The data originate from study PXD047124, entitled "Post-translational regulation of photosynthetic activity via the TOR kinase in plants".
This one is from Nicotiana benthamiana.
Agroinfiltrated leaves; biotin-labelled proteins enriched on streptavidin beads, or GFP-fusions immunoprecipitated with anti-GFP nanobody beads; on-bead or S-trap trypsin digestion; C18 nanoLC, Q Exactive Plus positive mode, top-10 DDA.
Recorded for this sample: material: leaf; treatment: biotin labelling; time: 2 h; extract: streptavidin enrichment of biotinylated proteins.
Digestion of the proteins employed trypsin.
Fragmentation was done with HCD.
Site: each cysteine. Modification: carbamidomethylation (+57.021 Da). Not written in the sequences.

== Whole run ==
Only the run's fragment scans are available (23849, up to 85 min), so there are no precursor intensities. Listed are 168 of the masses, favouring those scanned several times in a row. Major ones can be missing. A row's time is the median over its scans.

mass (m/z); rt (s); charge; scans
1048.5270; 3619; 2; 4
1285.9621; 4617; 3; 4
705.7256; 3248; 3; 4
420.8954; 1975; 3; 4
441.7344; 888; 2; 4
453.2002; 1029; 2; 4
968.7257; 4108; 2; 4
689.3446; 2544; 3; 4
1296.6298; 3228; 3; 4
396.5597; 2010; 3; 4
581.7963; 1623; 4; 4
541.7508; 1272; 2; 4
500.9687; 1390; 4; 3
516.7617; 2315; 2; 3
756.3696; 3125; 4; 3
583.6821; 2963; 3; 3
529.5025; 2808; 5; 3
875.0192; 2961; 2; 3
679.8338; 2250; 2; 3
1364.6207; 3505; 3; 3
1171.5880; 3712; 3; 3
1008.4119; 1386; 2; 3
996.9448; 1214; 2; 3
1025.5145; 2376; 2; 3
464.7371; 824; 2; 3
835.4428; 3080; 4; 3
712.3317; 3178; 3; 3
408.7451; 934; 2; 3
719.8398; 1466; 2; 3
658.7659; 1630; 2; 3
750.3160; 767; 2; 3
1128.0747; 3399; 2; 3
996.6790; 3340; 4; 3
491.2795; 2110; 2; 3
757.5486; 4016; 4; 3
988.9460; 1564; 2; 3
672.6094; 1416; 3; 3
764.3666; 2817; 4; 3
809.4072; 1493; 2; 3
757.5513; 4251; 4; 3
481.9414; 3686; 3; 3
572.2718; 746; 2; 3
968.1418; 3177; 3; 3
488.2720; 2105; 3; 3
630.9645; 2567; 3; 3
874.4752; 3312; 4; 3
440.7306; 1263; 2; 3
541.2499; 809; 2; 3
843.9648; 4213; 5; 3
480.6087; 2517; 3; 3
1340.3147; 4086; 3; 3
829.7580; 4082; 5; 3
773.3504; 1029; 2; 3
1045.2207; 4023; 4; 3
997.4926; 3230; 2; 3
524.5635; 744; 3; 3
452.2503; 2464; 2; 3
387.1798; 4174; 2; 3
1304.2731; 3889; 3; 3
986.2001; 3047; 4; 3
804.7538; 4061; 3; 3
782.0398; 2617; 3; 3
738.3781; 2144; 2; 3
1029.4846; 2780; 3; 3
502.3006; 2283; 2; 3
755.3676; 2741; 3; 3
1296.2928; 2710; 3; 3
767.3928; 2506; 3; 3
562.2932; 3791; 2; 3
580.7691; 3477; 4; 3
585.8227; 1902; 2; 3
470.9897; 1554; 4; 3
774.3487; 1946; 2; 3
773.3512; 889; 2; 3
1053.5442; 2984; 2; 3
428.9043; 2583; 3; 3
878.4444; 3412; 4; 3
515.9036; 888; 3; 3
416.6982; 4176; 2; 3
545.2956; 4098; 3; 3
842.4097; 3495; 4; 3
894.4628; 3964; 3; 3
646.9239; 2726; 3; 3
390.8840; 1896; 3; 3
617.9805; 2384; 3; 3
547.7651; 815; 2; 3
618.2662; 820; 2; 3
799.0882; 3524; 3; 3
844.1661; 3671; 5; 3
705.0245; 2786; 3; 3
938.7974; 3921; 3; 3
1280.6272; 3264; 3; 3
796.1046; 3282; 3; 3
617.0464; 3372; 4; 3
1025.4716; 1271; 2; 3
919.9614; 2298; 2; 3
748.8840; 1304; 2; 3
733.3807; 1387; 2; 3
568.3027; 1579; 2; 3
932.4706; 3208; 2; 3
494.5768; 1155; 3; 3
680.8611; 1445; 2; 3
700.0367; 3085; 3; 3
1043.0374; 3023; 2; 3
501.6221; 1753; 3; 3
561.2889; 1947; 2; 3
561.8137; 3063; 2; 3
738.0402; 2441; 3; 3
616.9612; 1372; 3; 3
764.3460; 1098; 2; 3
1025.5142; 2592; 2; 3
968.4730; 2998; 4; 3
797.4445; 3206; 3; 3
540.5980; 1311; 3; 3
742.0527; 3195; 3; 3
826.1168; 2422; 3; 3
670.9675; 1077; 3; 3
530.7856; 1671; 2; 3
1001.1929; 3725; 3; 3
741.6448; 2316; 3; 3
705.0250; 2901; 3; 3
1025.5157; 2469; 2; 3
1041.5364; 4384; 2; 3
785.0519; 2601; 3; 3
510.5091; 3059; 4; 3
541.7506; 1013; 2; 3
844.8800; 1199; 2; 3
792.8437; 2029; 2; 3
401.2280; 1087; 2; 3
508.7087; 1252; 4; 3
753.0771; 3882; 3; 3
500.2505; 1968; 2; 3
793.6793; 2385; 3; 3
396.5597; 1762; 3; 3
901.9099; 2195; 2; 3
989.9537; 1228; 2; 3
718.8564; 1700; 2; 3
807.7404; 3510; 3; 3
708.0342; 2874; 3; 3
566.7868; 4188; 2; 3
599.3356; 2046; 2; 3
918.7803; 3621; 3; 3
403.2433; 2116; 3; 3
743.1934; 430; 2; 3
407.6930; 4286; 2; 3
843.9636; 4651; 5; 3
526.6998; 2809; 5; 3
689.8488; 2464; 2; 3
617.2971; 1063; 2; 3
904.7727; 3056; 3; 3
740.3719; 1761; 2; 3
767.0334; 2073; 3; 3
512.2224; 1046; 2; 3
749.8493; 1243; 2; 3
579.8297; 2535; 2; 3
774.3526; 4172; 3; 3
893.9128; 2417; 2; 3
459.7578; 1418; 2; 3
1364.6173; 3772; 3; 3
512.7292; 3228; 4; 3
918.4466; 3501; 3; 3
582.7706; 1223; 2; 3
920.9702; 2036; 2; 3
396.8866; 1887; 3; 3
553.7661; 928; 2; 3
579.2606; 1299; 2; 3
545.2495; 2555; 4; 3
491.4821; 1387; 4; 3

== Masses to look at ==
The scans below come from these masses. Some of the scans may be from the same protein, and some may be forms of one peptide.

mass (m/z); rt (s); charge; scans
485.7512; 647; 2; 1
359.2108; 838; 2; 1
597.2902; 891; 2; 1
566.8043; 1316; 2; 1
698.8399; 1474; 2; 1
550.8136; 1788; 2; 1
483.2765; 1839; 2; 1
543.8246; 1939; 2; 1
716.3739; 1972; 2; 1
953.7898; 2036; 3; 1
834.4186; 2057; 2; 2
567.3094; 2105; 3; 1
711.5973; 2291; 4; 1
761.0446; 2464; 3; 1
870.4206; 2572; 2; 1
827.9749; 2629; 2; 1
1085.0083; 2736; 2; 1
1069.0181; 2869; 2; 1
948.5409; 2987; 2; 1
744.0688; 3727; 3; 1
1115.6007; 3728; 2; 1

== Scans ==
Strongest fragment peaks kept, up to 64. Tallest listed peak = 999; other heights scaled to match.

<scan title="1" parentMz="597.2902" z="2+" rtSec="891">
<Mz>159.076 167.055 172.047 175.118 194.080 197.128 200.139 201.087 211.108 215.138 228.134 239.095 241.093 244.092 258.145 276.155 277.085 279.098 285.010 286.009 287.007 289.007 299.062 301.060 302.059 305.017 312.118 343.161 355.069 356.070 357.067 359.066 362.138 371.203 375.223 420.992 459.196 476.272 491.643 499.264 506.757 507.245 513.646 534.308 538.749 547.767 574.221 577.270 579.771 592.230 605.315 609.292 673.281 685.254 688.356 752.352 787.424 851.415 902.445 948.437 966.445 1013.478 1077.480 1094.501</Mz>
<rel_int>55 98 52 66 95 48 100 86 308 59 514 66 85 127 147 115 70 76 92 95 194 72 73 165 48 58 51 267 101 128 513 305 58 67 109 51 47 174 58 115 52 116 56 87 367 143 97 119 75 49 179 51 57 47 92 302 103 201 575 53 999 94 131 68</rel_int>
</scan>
Best match: VQDVM(+15.99)ETVEK [0.99]
Peak annotations: 966.445 y8 | 902.445 y8-CH4SO | 228.134 b2 | 538.749 y9-H2O^2+ | 211.108 b2-NH3 | 752.352 y6 | 343.161 b3 | 851.415 y7 | 605.315 y5 | 476.272 y4 | 258.145 y2-H2O | 1077.480 y9-NH3 | 244.092 internal QD | 276.155 y2 | 375.223 y3 | 787.424 y7-CH4SO | 200.139 a2 | 277.085 internal M(+15.99)E | 1094.501 y9 | 362.138 internal DVM(+15.99) | 948.437 y8-H2O

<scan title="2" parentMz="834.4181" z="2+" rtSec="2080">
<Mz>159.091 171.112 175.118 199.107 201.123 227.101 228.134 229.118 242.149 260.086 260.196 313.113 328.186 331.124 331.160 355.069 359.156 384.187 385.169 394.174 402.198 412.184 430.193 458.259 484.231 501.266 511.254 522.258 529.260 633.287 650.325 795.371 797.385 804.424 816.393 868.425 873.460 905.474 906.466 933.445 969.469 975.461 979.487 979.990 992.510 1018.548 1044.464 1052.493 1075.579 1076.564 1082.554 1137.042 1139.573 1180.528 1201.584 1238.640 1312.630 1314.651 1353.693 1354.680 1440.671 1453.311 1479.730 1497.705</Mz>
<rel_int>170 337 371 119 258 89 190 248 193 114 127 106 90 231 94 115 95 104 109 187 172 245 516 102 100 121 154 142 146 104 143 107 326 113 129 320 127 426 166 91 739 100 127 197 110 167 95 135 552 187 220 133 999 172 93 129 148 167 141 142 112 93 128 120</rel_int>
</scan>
Best match: VAGSDVGITAFQM(+15.99)DIK [0.99]
Peak annotations: 1139.573 y10 | 969.469 y8 | 1075.579 y10-CH4SO | 430.193 b5 | 905.474 y8-CH4SO | 171.112 b2 | 797.385 y6 | 868.425 y7 | 201.123 internal DI-CO | 229.118 internal DI | 412.184 b5-H2O | 331.124 internal AGSD | 1082.554 y9 | 228.134 b3 | 402.198 a5 | 511.254 b6-H2O | 529.260 b6 | 522.258 y4 | 1238.640 y11 | 260.196 y2 | 501.266 a6 | 260.086 internal GSD | 804.424 y7-CH4SO | 633.287 y5-NH3 | 458.259 y4-CH4SO | 359.156 internal GSDV

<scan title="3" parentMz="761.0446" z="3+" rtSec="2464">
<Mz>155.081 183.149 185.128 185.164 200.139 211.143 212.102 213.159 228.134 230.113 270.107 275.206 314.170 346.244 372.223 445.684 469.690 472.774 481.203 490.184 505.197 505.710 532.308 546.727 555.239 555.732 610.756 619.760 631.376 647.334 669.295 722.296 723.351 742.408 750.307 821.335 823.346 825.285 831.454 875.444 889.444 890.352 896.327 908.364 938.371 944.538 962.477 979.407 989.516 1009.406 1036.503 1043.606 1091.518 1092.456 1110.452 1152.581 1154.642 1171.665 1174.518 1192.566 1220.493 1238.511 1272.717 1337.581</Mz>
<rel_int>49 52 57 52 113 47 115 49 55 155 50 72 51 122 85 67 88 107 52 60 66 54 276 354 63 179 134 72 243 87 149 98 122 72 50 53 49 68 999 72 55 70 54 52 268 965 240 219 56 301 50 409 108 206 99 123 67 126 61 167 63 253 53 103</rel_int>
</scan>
Best match: LPM(+15.99)FGCTDATQVLAEVGEAKK [0.90]; alternatively PLM(+15.99)FGCTDATQVLAEVGEAKK [0.10]
The peaks leave doubt about the order of one residue pair.
Peak annotations, assuming the first: 831.454 y8 | 944.538 y9 | 1043.606 y10 | 1009.406 b9 | 532.308 y5 | 938.371 b8 | 1238.511 b11 | 631.376 y6 | 962.477 y18^2+ | 230.113 internal TQ | 1171.665 y11 | 723.351 y20^3+ | 346.244 y3 | 212.102 internal TQ-H2O | 200.139 internal AK | 472.774 y9^2+ | 1337.581 b12 | 1110.452 b10 | 722.296 b6 | 275.206 y2 | 742.408 y7-H2O | 1154.642 y11-NH3 | 1220.493 b11-H2O | 1174.518 b11-CH4SO | 185.128 internal LA | 228.134 internal QV | 1272.717 y12 | 185.164 internal VL-CO | 183.149 a2 | 314.170 internal LAE | 213.159 internal VL | 823.346 b7 | 211.143 b2

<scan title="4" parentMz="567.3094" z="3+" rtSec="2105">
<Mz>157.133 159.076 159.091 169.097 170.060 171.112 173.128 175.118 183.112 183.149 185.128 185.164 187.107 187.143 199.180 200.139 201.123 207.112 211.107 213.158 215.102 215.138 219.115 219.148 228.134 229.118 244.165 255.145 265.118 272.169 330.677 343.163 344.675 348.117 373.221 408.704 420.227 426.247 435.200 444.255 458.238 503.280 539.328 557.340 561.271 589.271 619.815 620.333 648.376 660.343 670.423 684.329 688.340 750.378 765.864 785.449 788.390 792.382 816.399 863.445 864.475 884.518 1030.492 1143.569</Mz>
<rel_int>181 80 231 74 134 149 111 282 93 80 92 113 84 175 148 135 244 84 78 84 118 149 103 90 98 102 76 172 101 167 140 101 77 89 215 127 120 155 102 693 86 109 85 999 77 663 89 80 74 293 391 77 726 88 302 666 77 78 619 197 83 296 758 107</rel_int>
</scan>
Best match: DRYPGVQVDILATPR [0.99]
Peak annotations: 557.340 y5 | 1030.492 b9 | 688.340 b6 | 444.255 y4 | 785.449 y7 | 589.271 b5 | 816.399 b7 | 670.423 y6 | 884.518 y8 | 660.343 a6 | 175.118 y1 | 201.123 internal DI-CO | 373.221 y3 | 157.133 internal LA-CO | 255.145 y2-NH3 | 272.169 y2 | 426.247 y4-H2O | 200.139 internal VQ-CO | 408.704 b7^2+ | 215.102 internal VD | 1143.569 b10 | 229.118 internal DI | 435.200 b3 | 343.163 internal QVD | 228.134 internal VQ | 185.128 internal LA | 458.238 b8^2+ | 539.328 y5-H2O | 187.107 internal VD-CO | 344.675 b6^2+

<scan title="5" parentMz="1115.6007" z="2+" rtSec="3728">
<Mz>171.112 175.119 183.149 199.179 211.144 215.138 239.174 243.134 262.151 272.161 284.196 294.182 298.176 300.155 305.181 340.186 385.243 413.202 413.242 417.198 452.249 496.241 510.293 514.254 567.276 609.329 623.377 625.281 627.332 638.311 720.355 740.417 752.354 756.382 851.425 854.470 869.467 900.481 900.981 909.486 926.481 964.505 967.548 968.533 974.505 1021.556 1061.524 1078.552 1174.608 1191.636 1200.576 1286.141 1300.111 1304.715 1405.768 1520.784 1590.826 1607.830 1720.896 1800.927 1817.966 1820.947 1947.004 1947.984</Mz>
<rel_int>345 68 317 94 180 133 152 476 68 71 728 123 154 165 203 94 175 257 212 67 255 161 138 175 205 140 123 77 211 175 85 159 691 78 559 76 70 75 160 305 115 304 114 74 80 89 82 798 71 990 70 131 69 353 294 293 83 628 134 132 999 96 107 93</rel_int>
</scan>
Best match: GIIEPISDTIINLVNADFSAK [0.99]
Peak annotations: 1817.966 y17 | 1191.636 y11 | 1078.552 y10 | 284.196 b3 | 752.354 y7 | 1607.830 y15 | 851.425 y8 | 243.134 internal IE | 1304.715 y12 | 171.112 b2 | 183.149 internal PI-CO | 909.486 y17^2+ | 964.505 y9 | 1405.768 y13 | 1520.784 y14 | 413.202 internal PISD | 452.249 y4 | 413.242 b4 | 627.332 internal PISDTI | 567.276 y5 | 305.181 y3 | 211.144 internal PI | 638.311 y6 | 385.243 a4 | 900.981 y17-NH3^2+ | 298.176 internal PIS | 510.293 b5 | 1720.896 y16 | 215.138 internal TI | 1800.927 y17-NH3 | 623.377 b6 | 926.481 b9 | 1947.004 y18 | 340.186 internal IEP | 1021.556 b10-H2O | 1061.524 y10-NH3 | 900.481 y17-H2O^2+ | 1174.608 y11-NH3 | 417.198 internal ISDT

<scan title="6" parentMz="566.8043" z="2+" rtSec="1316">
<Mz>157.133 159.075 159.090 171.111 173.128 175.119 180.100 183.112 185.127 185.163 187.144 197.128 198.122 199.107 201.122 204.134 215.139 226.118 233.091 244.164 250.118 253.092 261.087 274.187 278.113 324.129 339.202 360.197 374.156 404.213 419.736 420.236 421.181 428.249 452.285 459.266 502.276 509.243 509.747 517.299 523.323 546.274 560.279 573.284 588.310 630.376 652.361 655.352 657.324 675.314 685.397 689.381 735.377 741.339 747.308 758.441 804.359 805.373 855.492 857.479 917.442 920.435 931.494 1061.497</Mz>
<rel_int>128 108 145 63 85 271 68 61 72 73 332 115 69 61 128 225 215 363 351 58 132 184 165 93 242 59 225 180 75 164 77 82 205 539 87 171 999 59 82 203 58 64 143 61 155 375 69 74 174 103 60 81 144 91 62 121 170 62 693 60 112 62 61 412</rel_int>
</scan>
Best match: YNPQIIAEGK [0.99]
Peak annotations: 855.492 y8 | 428.249 y8^2+ | 630.376 y6 | 278.113 b2 | 204.134 y2 | 339.202 internal PQI | 517.299 y5 | 261.087 b2-NH3 | 404.213 y4 | 250.118 a2 | 758.441 y7 | 452.285 internal PQII | 420.236 y8-NH3^2+ M+1 | 419.736 y8-NH3^2+ | 652.361 internal PQIIAE | 523.323 internal PQIIA

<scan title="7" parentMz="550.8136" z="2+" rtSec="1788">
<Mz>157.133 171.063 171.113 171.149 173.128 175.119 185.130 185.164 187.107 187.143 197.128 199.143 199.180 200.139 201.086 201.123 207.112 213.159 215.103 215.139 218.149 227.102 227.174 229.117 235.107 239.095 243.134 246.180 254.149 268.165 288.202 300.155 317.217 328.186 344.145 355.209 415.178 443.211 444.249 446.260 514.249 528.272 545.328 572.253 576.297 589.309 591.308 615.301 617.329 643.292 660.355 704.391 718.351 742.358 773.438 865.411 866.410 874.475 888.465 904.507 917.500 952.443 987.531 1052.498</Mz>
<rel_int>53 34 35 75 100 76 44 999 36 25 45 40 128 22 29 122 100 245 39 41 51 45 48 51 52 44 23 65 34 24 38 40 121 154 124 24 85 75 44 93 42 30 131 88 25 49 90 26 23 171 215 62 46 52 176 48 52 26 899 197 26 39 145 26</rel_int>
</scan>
Best match: LVDIDVEAVK [0.99]
Peak annotations: 185.164 a2 | 888.465 y8 | 213.159 b2 | 660.355 y6 | 773.438 y7 | 328.186 b3 | 987.531 y9 | 545.328 y5 | 344.145 internal DID | 201.123 internal DI-CO | 317.217 y3 | 446.260 y4 | 415.178 internal DVEA | 443.211 internal VDID | 246.180 y2 | 229.117 internal DI | 300.155 internal VEA | 215.103 internal VD | 187.107 internal VD-CO | 171.113 internal AV | 201.086 internal EA

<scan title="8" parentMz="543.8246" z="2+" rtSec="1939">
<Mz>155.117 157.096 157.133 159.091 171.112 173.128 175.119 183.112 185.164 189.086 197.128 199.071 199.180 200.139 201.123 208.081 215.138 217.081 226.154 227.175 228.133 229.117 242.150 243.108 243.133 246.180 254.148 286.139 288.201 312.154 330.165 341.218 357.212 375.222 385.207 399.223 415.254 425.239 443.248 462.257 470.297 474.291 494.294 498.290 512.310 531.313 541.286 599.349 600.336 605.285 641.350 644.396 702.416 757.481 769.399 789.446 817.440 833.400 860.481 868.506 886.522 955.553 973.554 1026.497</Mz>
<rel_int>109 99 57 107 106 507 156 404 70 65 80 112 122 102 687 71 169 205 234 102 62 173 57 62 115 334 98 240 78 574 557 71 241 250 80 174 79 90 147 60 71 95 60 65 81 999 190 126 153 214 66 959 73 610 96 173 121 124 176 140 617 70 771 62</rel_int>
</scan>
Best match: LSELLGVEVK [0.98]
Peak annotations: 531.313 y5 | 644.396 y6 | 973.554 y9 | 201.123 b2 | 886.522 y8 | 757.481 y7 | 312.154 b3-H2O | 330.165 b3 | 173.128 a2 | 183.112 b2-H2O | 246.180 y2 | 375.222 y3 | 357.212 y3-H2O | 286.139 internal GVE | 217.081 internal SE | 399.223 internal LGVE | 229.117 internal VE | 215.138 internal EL-CO | 443.248 b4 | 868.506 y8-H2O | 199.180 internal LL-CO | 243.133 internal EL | 199.071 internal SE-H2O | 171.112 internal LG | 227.175 internal LL | 157.096 internal GV | 474.291 y4 | 425.239 b4-H2O | 385.207 internal GVEV | 415.254 a4 | 189.086 internal SE-CO

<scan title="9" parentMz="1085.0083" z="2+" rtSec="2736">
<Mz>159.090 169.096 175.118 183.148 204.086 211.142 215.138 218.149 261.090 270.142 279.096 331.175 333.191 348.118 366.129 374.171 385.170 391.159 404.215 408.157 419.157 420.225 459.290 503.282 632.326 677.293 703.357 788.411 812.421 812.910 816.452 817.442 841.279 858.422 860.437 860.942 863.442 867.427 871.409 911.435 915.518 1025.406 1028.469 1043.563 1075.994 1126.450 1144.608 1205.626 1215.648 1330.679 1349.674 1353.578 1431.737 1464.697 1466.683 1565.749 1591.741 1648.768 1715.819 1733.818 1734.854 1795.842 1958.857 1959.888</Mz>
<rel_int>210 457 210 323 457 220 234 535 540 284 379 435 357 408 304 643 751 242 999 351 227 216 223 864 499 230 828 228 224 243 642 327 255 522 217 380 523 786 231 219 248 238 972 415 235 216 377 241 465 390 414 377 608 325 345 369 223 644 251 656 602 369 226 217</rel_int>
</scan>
Best match: LPM(+31.99)FGCTDATQVLAEVGEAK [0.90]
Peak annotations: 404.215 y4 | 1028.469 y19^2+ | 503.282 y5 | 703.357 y7 | 1648.768 y16 | 374.171 b3 | 816.452 y8 | 1431.737 y14 | 261.090 internal PM(+31.99) | 218.149 y2 | 632.326 y6 | 1215.648 y12 | 1043.563 y10 | 1330.679 y13 | 1353.578 b12 | 1144.608 y11 | 1795.842 y17 | 408.157 internal PM(+31.99)F | 1466.683 b13 | 183.148 a2 | 915.518 y9 | 1025.406 b9 | 1075.994 precursor-H2O^2+ | 1958.857 y18 | 1591.741 y15 | 211.142 b2 | 1126.450 b10

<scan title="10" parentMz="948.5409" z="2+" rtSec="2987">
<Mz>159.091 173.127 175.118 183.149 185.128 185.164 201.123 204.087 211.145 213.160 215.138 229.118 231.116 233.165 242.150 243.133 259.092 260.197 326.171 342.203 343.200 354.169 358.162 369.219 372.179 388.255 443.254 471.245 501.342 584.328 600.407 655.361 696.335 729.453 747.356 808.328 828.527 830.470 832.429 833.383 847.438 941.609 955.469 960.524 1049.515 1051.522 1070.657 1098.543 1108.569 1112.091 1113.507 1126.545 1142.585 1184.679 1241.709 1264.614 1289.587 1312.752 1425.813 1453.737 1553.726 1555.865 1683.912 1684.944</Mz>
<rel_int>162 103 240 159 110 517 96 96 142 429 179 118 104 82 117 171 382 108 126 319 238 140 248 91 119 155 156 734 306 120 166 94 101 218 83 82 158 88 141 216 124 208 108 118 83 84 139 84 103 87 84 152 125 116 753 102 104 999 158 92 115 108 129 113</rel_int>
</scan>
Best match: LVEEIAGNELVEVLQIK [0.99]
Peak annotations: 1312.752 y12 | 1241.709 y11 | 471.245 b4 | 185.164 a2 | 213.160 b2 | 259.092 internal EE | 342.203 b3 | 501.342 y4 | 358.162 internal VEE | 729.453 y6 | 941.609 y8 | 215.138 internal EI-CO | 243.133 internal EI | 600.407 y5 | 828.527 y7 | 1425.813 y13 | 388.255 y3 | 354.169 internal EEI-H2O | 1070.657 y9 | 1683.912 y15 | 584.328 b5 | 372.179 internal EEI | 229.118 internal VE | 242.150 internal LQ | 1184.679 y10 | 185.128 internal IA | 260.197 y2 | 955.469 b9 | 201.123 internal VE-CO | 655.361 b6 | 1051.522 b10-NH3

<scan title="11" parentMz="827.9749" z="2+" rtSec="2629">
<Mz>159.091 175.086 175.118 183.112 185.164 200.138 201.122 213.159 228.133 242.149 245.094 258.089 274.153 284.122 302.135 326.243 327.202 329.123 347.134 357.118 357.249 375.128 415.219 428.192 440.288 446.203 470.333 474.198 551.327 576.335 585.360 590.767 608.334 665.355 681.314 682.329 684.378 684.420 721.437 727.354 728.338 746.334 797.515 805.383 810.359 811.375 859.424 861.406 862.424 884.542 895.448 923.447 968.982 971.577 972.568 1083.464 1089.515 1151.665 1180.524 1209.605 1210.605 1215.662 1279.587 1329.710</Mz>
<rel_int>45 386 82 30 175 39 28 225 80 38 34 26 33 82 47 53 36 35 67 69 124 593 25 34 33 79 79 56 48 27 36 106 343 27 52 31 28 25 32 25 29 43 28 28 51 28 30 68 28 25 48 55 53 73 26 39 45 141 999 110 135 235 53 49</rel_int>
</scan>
Best match: LVLNPM(+15.99)SSLVDLPLK [0.99]
Peak annotations: 608.334 y11^2+ | 1215.662 y11 | 213.159 b2 | 185.164 a2 | 1151.665 y11-CH4SO | 357.249 y3 | 470.333 y4 | 971.577 y9 | 326.243 b3 | 1329.710 y12 | 585.360 y5 | 327.202 internal VLN | 440.288 b4 | 684.378 b6 | 797.515 y7 | 576.335 y11-CH4SO^2+ | 665.355 y12^2+ | 884.542 y8 | 684.420 y6 | 415.219 internal SLVD

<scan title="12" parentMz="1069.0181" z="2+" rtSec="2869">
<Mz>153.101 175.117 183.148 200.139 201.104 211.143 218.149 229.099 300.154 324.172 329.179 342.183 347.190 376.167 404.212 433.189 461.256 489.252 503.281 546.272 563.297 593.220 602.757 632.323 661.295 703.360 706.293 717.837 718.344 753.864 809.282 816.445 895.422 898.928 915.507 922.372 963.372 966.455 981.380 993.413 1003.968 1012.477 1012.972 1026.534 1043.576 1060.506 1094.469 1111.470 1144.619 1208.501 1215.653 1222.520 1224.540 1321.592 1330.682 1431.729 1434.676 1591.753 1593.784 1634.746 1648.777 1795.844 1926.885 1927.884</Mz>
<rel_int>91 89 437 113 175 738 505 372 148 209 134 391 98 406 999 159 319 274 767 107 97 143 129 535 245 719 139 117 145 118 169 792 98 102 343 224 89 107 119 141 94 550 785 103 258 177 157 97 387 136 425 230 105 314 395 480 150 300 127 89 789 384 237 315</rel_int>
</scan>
Relative to scan 9, this peptide measures about 31.98 Da lighter. Shared peaks include scan 9's y10, y11, y12, y13, y14, y15, y16 and y17. Moved by the same mass: scan 9's b3 to 342.183, b9 to 993.413, b10 to 1094.469, b12 to 1321.592, b13 to 1434.676.
Best match: LPMFGCTDATQVLAEVGEAK [0.99]
Peak annotations: 404.212 y4 | 816.445 y8 | 1648.777 y16 | 1012.972 y19^2+ M+1 | 503.281 y5 | 211.143 b2 | 703.360 y7 | 1012.477 y19^2+ | 632.323 y6 | 218.149 y2 | 1431.729 y14 | 183.148 a2 | 1215.653 y12 | 376.167 internal PMF | 1330.682 y13 | 342.183 b3 | 1144.619 y11 | 1795.844 y17 | 229.099 internal PM | 915.507 y9 | 461.256 a4 | 1927.884 y18 M+1 | 1321.592 b12 | 1591.753 y15 | 489.252 b4 | 1043.576 y10 | 1926.885 y18 | 1222.520 b11 | 922.372 b8 | 324.172 b3-H2O | 1060.506 precursor-NH3^2+ | 201.104 internal PM-CO | 433.189 internal PMFG | 1094.469 b10 | 1434.676 b13 | 300.154 internal AEV | 593.220 internal PMFGC | 993.413 b9 | 329.179 y3-H2O | 200.139 y2-H2O | 546.272 b5 | 1026.534 y10-NH3 | 347.190 y3 | 1003.968 y19-NH3^2+ | 1634.746 b15

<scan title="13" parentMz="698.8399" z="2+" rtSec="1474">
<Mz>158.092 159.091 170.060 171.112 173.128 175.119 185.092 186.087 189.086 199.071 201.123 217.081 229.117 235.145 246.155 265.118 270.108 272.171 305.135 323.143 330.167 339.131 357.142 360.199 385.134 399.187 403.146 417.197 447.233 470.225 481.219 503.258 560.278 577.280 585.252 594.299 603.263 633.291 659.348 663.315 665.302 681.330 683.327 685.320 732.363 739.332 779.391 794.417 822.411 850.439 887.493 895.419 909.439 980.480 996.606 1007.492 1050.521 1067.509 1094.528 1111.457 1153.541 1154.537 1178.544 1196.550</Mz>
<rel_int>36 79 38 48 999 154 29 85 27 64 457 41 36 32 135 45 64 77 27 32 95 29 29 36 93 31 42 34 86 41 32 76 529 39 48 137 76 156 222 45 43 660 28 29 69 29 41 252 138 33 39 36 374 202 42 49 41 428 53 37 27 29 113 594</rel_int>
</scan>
Best match: TVESADISFSNAR [0.99]
Peak annotations: 173.128 a2 | 681.330 y6 | 1196.550 y11 | 201.123 b2 | 1067.509 y10 | 909.439 y8 | 794.417 y7 | 980.480 y9 | 175.119 y1 | 594.299 y5 | 246.155 y2 | 1178.544 y11-H2O | 330.167 b3 | 447.233 y4 | 186.087 internal NA | 603.263 b6 | 199.071 internal ES-H2O | 585.252 b6-H2O | 663.315 y6-H2O | 403.146 internal ESAD | 217.081 internal ES | 470.225 b5-H2O | 577.280 y5-NH3 | 158.092 y1-NH3 | 229.117 internal VE | 360.199 y3 | 417.197 b4 | 399.187 b4-H2O | 189.086 internal ES-CO

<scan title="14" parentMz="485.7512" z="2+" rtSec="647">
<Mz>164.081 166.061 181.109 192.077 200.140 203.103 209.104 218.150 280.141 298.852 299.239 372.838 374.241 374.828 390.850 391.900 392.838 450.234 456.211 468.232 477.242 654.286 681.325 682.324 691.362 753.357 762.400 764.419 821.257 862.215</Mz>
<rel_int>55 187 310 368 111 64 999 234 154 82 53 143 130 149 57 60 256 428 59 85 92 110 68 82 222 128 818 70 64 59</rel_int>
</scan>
Best match: AHASTEGVAK [0.99]
Peak annotations: 209.104 b2 | 762.400 y8 | 450.234 y9^2+ | 181.109 a2 | 218.150 y2 | 691.362 y7 | 280.141 b3 | 374.241 y4 | 753.357 b8 | 200.140 y2-H2O | 654.286 b7 | 477.242 precursor-NH3^2+

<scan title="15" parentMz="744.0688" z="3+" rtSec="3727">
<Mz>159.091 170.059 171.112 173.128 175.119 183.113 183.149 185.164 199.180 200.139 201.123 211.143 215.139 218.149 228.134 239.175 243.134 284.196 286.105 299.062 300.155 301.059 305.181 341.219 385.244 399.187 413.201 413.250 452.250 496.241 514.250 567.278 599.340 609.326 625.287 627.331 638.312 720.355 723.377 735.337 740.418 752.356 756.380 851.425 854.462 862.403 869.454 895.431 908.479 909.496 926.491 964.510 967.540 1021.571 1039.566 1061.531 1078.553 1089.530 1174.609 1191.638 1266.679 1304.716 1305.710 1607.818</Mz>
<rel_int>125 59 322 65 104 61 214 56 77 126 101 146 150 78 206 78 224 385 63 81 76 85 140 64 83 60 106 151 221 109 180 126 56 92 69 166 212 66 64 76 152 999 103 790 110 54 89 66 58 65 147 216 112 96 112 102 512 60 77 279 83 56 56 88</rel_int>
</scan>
The same neutral mass as scan 5, in a different charge state and at about the same time. The peaks in common include scan 5's y7, y8, y9, y10, y11, y12, y15 and y17^2+.
Best match: GIIEPISDTIINLVNADFSAK [0.99]
Peak annotations: 752.356 y7 | 851.425 y8 | 1078.553 y10 | 284.196 b3 | 171.112 b2 | 1191.638 y11 | 243.134 internal IE | 452.250 y4 | 964.510 y9 | 183.149 internal PI-CO | 638.312 y6 | 228.134 internal IN | 514.250 internal PISDT | 627.331 internal PISDTI | 215.139 internal TI | 926.491 b9 | 211.143 internal PI | 305.181 y3 | 200.139 y2-H2O | 567.278 y5 | 1039.566 b10 | 413.201 internal PISD | 1061.531 y10-NH3 | 201.123 y2-NH3 | 1607.818 y15 | 1266.679 b12 | 218.149 y2 | 1174.609 y11-NH3 | 735.337 y7-NH3 | 909.496 y17^2+ | 341.219 internal IIN | 908.479 b9-H2O | 1305.710 y12 M+1 | 1304.716 y12

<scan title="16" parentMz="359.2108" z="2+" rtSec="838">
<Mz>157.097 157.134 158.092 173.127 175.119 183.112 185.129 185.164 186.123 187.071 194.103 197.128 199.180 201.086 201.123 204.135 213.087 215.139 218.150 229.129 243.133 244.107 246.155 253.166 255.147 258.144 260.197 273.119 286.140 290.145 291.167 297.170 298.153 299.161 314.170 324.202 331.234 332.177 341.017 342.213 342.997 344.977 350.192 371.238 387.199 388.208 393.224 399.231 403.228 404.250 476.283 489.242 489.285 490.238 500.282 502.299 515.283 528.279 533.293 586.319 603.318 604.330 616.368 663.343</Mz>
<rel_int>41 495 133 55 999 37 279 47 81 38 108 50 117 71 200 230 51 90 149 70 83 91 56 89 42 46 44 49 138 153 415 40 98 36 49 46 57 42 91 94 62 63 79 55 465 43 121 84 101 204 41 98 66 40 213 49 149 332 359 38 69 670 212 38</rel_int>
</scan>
Best match: LAELSGK [0.98]
Peak annotations: 604.330 y6 | 157.134 a2 | 291.167 y3 | 533.293 y5 | 185.129 b2 | 204.135 y2 | 404.250 y4 | 515.283 y5-H2O | 186.123 y2-H2O | 314.170 b3 | 258.144 y5-H2O^2+ | 586.319 y6-H2O

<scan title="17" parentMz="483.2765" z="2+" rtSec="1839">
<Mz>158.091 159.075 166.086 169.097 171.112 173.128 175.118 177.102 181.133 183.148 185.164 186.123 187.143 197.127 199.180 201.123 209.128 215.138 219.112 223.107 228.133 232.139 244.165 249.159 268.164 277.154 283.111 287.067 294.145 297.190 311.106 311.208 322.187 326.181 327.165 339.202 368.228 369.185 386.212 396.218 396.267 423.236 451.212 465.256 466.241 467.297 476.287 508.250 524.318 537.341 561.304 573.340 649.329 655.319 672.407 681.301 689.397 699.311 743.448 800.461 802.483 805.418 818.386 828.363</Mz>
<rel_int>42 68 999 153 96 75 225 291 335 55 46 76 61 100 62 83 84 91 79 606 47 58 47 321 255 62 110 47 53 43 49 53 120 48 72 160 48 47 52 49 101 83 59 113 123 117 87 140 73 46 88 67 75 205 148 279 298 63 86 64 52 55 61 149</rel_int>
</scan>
Best match: YLKPAVAGF [0.99]
Peak annotations: 166.086 y1 | 223.107 y2 | 249.159 a2 | 689.397 y7 | 268.164 internal PAV | 339.202 internal PAVA | 672.407 b6 | 561.304 y6 | 743.448 b7 | 573.340 b5 | 800.461 b8 | 277.154 b2 | 294.145 y3 | 802.483 y8 | 228.133 internal VAG | 297.190 internal KPA

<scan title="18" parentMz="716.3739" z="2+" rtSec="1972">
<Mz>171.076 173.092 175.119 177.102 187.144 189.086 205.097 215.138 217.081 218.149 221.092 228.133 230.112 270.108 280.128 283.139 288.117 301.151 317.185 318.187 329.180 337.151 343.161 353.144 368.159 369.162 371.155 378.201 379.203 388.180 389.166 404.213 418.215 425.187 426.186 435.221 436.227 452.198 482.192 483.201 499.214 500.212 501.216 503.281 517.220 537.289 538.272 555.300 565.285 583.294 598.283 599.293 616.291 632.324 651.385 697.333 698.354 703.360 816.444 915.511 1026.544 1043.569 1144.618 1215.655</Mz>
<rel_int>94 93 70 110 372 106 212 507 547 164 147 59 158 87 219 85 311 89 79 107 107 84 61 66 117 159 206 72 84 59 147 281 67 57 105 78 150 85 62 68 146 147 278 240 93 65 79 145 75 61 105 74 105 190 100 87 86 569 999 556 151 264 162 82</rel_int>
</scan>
Relative to scan 12, the neutral mass is about 705.29 Da lighter. The peaks in common include that scan's y5, y6, y7, y8, y9, y10, y11 and y12. Shifted by that mass: scan 12's b8 to 217.081 (b2 here), b9 to 288.117 (b3 here), b11 to 517.220 (b5 here), b12 to 616.291 (b6 here).
Best match: TDATQVLAEVGEAK [0.90]
Peak annotations: 816.444 y8 | 703.360 y7 | 915.511 y9 | 217.081 b2 | 288.117 b3 | 404.213 y4 | 1043.569 y10 | 503.281 y5 | 371.155 b4-H2O | 632.324 y6 | 218.149 y2 | 1144.618 y11 | 230.112 internal TQ | 1026.544 y10-NH3 | 389.166 b4 | 499.214 b5-H2O | 329.180 y3-H2O | 189.086 a2 | 598.283 b6-H2O | 616.291 b6 | 517.220 b5 | 173.092 internal AT | 301.151 internal ATQ | 270.108 b3-H2O | 283.139 internal ATQ-H2O | 1215.655 y12 | 228.133 internal QV

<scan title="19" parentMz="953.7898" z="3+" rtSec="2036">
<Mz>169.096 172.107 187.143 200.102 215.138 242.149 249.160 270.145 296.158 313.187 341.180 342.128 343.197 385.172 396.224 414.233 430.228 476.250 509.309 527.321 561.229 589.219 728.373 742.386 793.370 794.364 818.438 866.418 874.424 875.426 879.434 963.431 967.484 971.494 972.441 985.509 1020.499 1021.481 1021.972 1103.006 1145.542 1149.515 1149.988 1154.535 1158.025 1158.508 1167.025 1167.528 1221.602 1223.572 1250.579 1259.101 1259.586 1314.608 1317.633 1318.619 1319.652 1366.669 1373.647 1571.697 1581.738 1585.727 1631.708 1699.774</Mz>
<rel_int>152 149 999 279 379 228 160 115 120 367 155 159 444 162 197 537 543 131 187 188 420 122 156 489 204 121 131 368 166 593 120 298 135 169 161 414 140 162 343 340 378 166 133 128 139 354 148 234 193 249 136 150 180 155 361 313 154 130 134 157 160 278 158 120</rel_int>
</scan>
Best match: TLQALQYVQDNPDEVCPAGW(+15.99)KPGEK [0.65]
Peak annotations: 187.143 a2 | 430.228 y4 | 414.233 b4 | 742.386 y6-H2O | 343.197 b3 | 985.509 y9 | 215.138 b2 | 1145.542 y10 | 313.187 internal LQA | 1158.508 y20-NH3^2+ | 1103.006 y19^2+ | 963.431 y17-NH3^2+ | 200.102 internal QA | 1585.727 y14 | 1223.572 y21^2+ | 1167.528 y20^2+ M+1 | 242.149 internal LQ | 793.370 y14^2+ | 396.224 b4-H2O | 527.321 b5 | 509.309 b5-H2O | 1021.481 y18^2+ | 342.128 internal PDE | 1314.608 y23-NH3^2+ | 169.096 internal PA | 1259.101 y22^2+ | 172.107 internal QA-CO | 1167.025 y20^2+ | 1158.025 y20-H2O^2+ | 1250.579 y22-NH3^2+ | 967.484 y9-H2O | 1373.647 y12 | 818.438 b7 | 476.250 internal ALQY | 1699.774 y15

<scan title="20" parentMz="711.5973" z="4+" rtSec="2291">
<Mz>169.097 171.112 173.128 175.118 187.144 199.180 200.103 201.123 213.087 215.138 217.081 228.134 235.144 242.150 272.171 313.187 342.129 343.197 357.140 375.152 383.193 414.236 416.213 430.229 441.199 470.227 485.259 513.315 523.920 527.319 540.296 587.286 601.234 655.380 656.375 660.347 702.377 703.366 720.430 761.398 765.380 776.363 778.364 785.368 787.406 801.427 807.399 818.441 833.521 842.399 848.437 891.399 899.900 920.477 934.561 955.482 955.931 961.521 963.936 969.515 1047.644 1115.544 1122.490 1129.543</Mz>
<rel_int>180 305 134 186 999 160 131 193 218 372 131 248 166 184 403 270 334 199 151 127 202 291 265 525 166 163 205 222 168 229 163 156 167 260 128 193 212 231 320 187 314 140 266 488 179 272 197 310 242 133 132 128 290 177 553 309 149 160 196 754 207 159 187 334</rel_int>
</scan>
Best match: TLQALQYVQDNPDEVCPAGWKPGEK [0.99]
Peak annotations: 187.144 a2 | 969.515 y9 | 430.229 y4 | 785.368 y14^2+ | 215.138 b2 | 1129.543 y10 | 342.129 internal PDE | 818.441 b7 | 414.236 b4 | 899.900 y16^2+ | 801.427 y7 | 313.187 internal LQA | 655.380 b6 | 527.319 b5 | 485.259 y9^2+ | 343.197 b3 | 963.936 y17^2+ | 523.920 y14^3+ | 441.199 internal PDEV | 540.296 internal PAGWK | 776.363 y14-H2O^2+ | 842.399 y15^2+ | 891.399 y16-NH3^2+

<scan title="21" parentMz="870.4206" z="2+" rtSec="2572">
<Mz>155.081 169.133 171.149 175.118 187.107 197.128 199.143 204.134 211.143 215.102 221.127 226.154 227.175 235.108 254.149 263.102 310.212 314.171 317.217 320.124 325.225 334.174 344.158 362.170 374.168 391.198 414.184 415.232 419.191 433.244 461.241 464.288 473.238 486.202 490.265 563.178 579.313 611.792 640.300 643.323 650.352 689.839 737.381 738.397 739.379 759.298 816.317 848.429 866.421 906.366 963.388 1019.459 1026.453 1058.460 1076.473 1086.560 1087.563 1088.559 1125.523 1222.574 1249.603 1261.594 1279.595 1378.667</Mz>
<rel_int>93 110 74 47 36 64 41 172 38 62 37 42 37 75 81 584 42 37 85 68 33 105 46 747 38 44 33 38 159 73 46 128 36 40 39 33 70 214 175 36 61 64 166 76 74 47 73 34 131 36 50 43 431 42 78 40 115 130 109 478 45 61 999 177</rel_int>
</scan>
Best match: FDVVGPVCESADFLGK [0.99]
Peak annotations: 1279.595 y12 | 362.170 b3 | 263.102 b2 | 1222.574 y11 | 1026.453 y9 | 611.792 y11^2+ | 1378.667 y13 | 640.300 y12^2+ | 204.134 y2 | 737.381 y7 | 866.421 y8 | 464.288 y4 | 169.133 internal PV-CO | 1125.523 y10 | 334.174 a3 | 155.081 internal GP | 317.217 y3 | 254.149 internal VGP | 235.108 a2 | 739.379 y14^2+ | 171.149 internal VV-CO | 433.244 a4 | 579.313 y5 | 197.128 internal PV | 689.839 y13^2+ | 215.102 internal DV | 1261.594 y12-H2O | 650.352 y6 | 461.241 b4 | 344.158 b3-H2O | 199.143 internal VV | 486.202 internal PVCE | 314.171 internal DVV | 187.107 y2-NH3

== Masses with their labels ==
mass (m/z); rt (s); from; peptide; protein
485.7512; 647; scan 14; AHASTEGVAK; Phosphoglycerate kinase, cytosolic (Q42962)
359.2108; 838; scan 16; LAELSGK; Phosphoglycerate kinase, cytosolic (Q42962)
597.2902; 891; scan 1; VQDVM(+15.99)ETVEK; diaminopimelate decarboxylase (A0A1U7WQ51)
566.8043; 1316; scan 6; YNPQIIAEGK; UDP-glucose:glycoprotein glucosyltransferase isoform X1 (A0A1U7WZG3)
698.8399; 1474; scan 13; TVESADISFSNAR; D-3-phosphoglycerate dehydrogenase (A0A1U7WD84)
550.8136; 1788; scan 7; LVDIDVEAVK; Uncharacterized protein LOC104248003 (A0A1U7YKG7)
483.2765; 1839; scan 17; YLKPAVAGF; Phosphoglycerate kinase, cytosolic (Q42962)
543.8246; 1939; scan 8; LSELLGVEVK; Phosphoglycerate kinase, cytosolic (Q42962)
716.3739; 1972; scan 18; TDATQVLAEVGEAK; Ribulose bisphosphate carboxylase small subunit, chloroplastic (Q84QE5)
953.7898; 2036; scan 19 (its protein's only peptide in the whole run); TLQALQYVQDNPDEVCPAGW(+15.99)KPGEK (uncertain); thioredoxin-dependent peroxiredoxin (A0A1U7VIR8), if the peptide is right (rests on one peptide)
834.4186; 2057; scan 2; VAGSDVGITAFQM(+15.99)DIK; polyribonucleotide nucleotidyltransferase (A0A1U7UU01)
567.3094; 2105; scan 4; DRYPGVQVDILATPR; Uncharacterized protein LOC104248003 (A0A1U7YKG7)
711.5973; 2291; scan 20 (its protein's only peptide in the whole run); TLQALQYVQDNPDEVCPAGWKPGEK; thioredoxin-dependent peroxiredoxin (A0A1U7VIR8) (rests on one peptide)
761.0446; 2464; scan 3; LPM(+15.99)FGCTDATQVLAEVGEAKK; Ribulose bisphosphate carboxylase small subunit, chloroplastic (Q84QE5)
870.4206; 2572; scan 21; FDVVGPVCESADFLGK; diaminopimelate decarboxylase (A0A1U7WQ51)
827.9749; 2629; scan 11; LVLNPM(+15.99)SSLVDLPLK; UDP-glucose:glycoprotein glucosyltransferase isoform X1 (A0A1U7WZG3)
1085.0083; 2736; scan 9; LPM(+31.99)FGCTDATQVLAEVGEAK; Ribulose bisphosphate carboxylase small subunit, chloroplastic (Q84QE5)
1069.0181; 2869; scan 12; LPMFGCTDATQVLAEVGEAK; Ribulose bisphosphate carboxylase small subunit, chloroplastic (Q84QE5)
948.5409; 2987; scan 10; LVEEIAGNELVEVLQIK; polyribonucleotide nucleotidyltransferase (A0A1U7UU01)
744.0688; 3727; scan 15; GIIEPISDTIINLVNADFSAK; D-3-phosphoglycerate dehydrogenase (A0A1U7WD84)
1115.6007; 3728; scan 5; GIIEPISDTIINLVNADFSAK; D-3-phosphoglycerate dehydrogenase (A0A1U7WD84)

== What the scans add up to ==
- Scans 1 and 21: 2 peptides of diaminopimelate decarboxylase (LOC104226168, A0A1U7WQ51, Nicotiana sylvestris). These scans cover residues 78-87 and 400-415 of its 480 residues.
- Scans 2 and 10: 2 peptides of polyribonucleotide nucleotidyltransferase (LOC104212045, A0A1U7UU01, Nicotiana sylvestris). These scans cover residues 330-346 and 635-650 of its 943 residues.
- Scans 3, 9, 12 and 18: 3 peptides of Ribulose bisphosphate carboxylase small subunit, chloroplastic (LOC107771723, Q84QE5, Nicotiana tabacum). These scans cover residues 129-149 of its 180 residues.
- Scans 4 and 7: 2 peptides of Uncharacterized protein LOC104248003 (LOC104248003, A0A1U7YKG7, Nicotiana sylvestris). These scans cover residues 146-160 and 443-452 of its 465 residues.
- Scans 5, 13 and 15: 2 peptides of D-3-phosphoglycerate dehydrogenase (LOC104227399, A0A1U7WD84, Nicotiana sylvestris). These scans cover residues 71-83 and 469-489 of its 635 residues.
- Scans 6 and 11: 2 peptides of UDP-glucose:glycoprotein glucosyltransferase isoform X1 (LOC104229126, A0A1U7WZG3, Nicotiana sylvestris). These scans cover residues 750-759 and 1078-1092 of its 1643 residues.
- Scans 8, 14, 16 and 17: 4 peptides of Phosphoglycerate kinase, cytosolic (Q42962, Nicotiana tabacum). These scans cover residues 84-93, 156-174 and 343-349 of its 401 residues.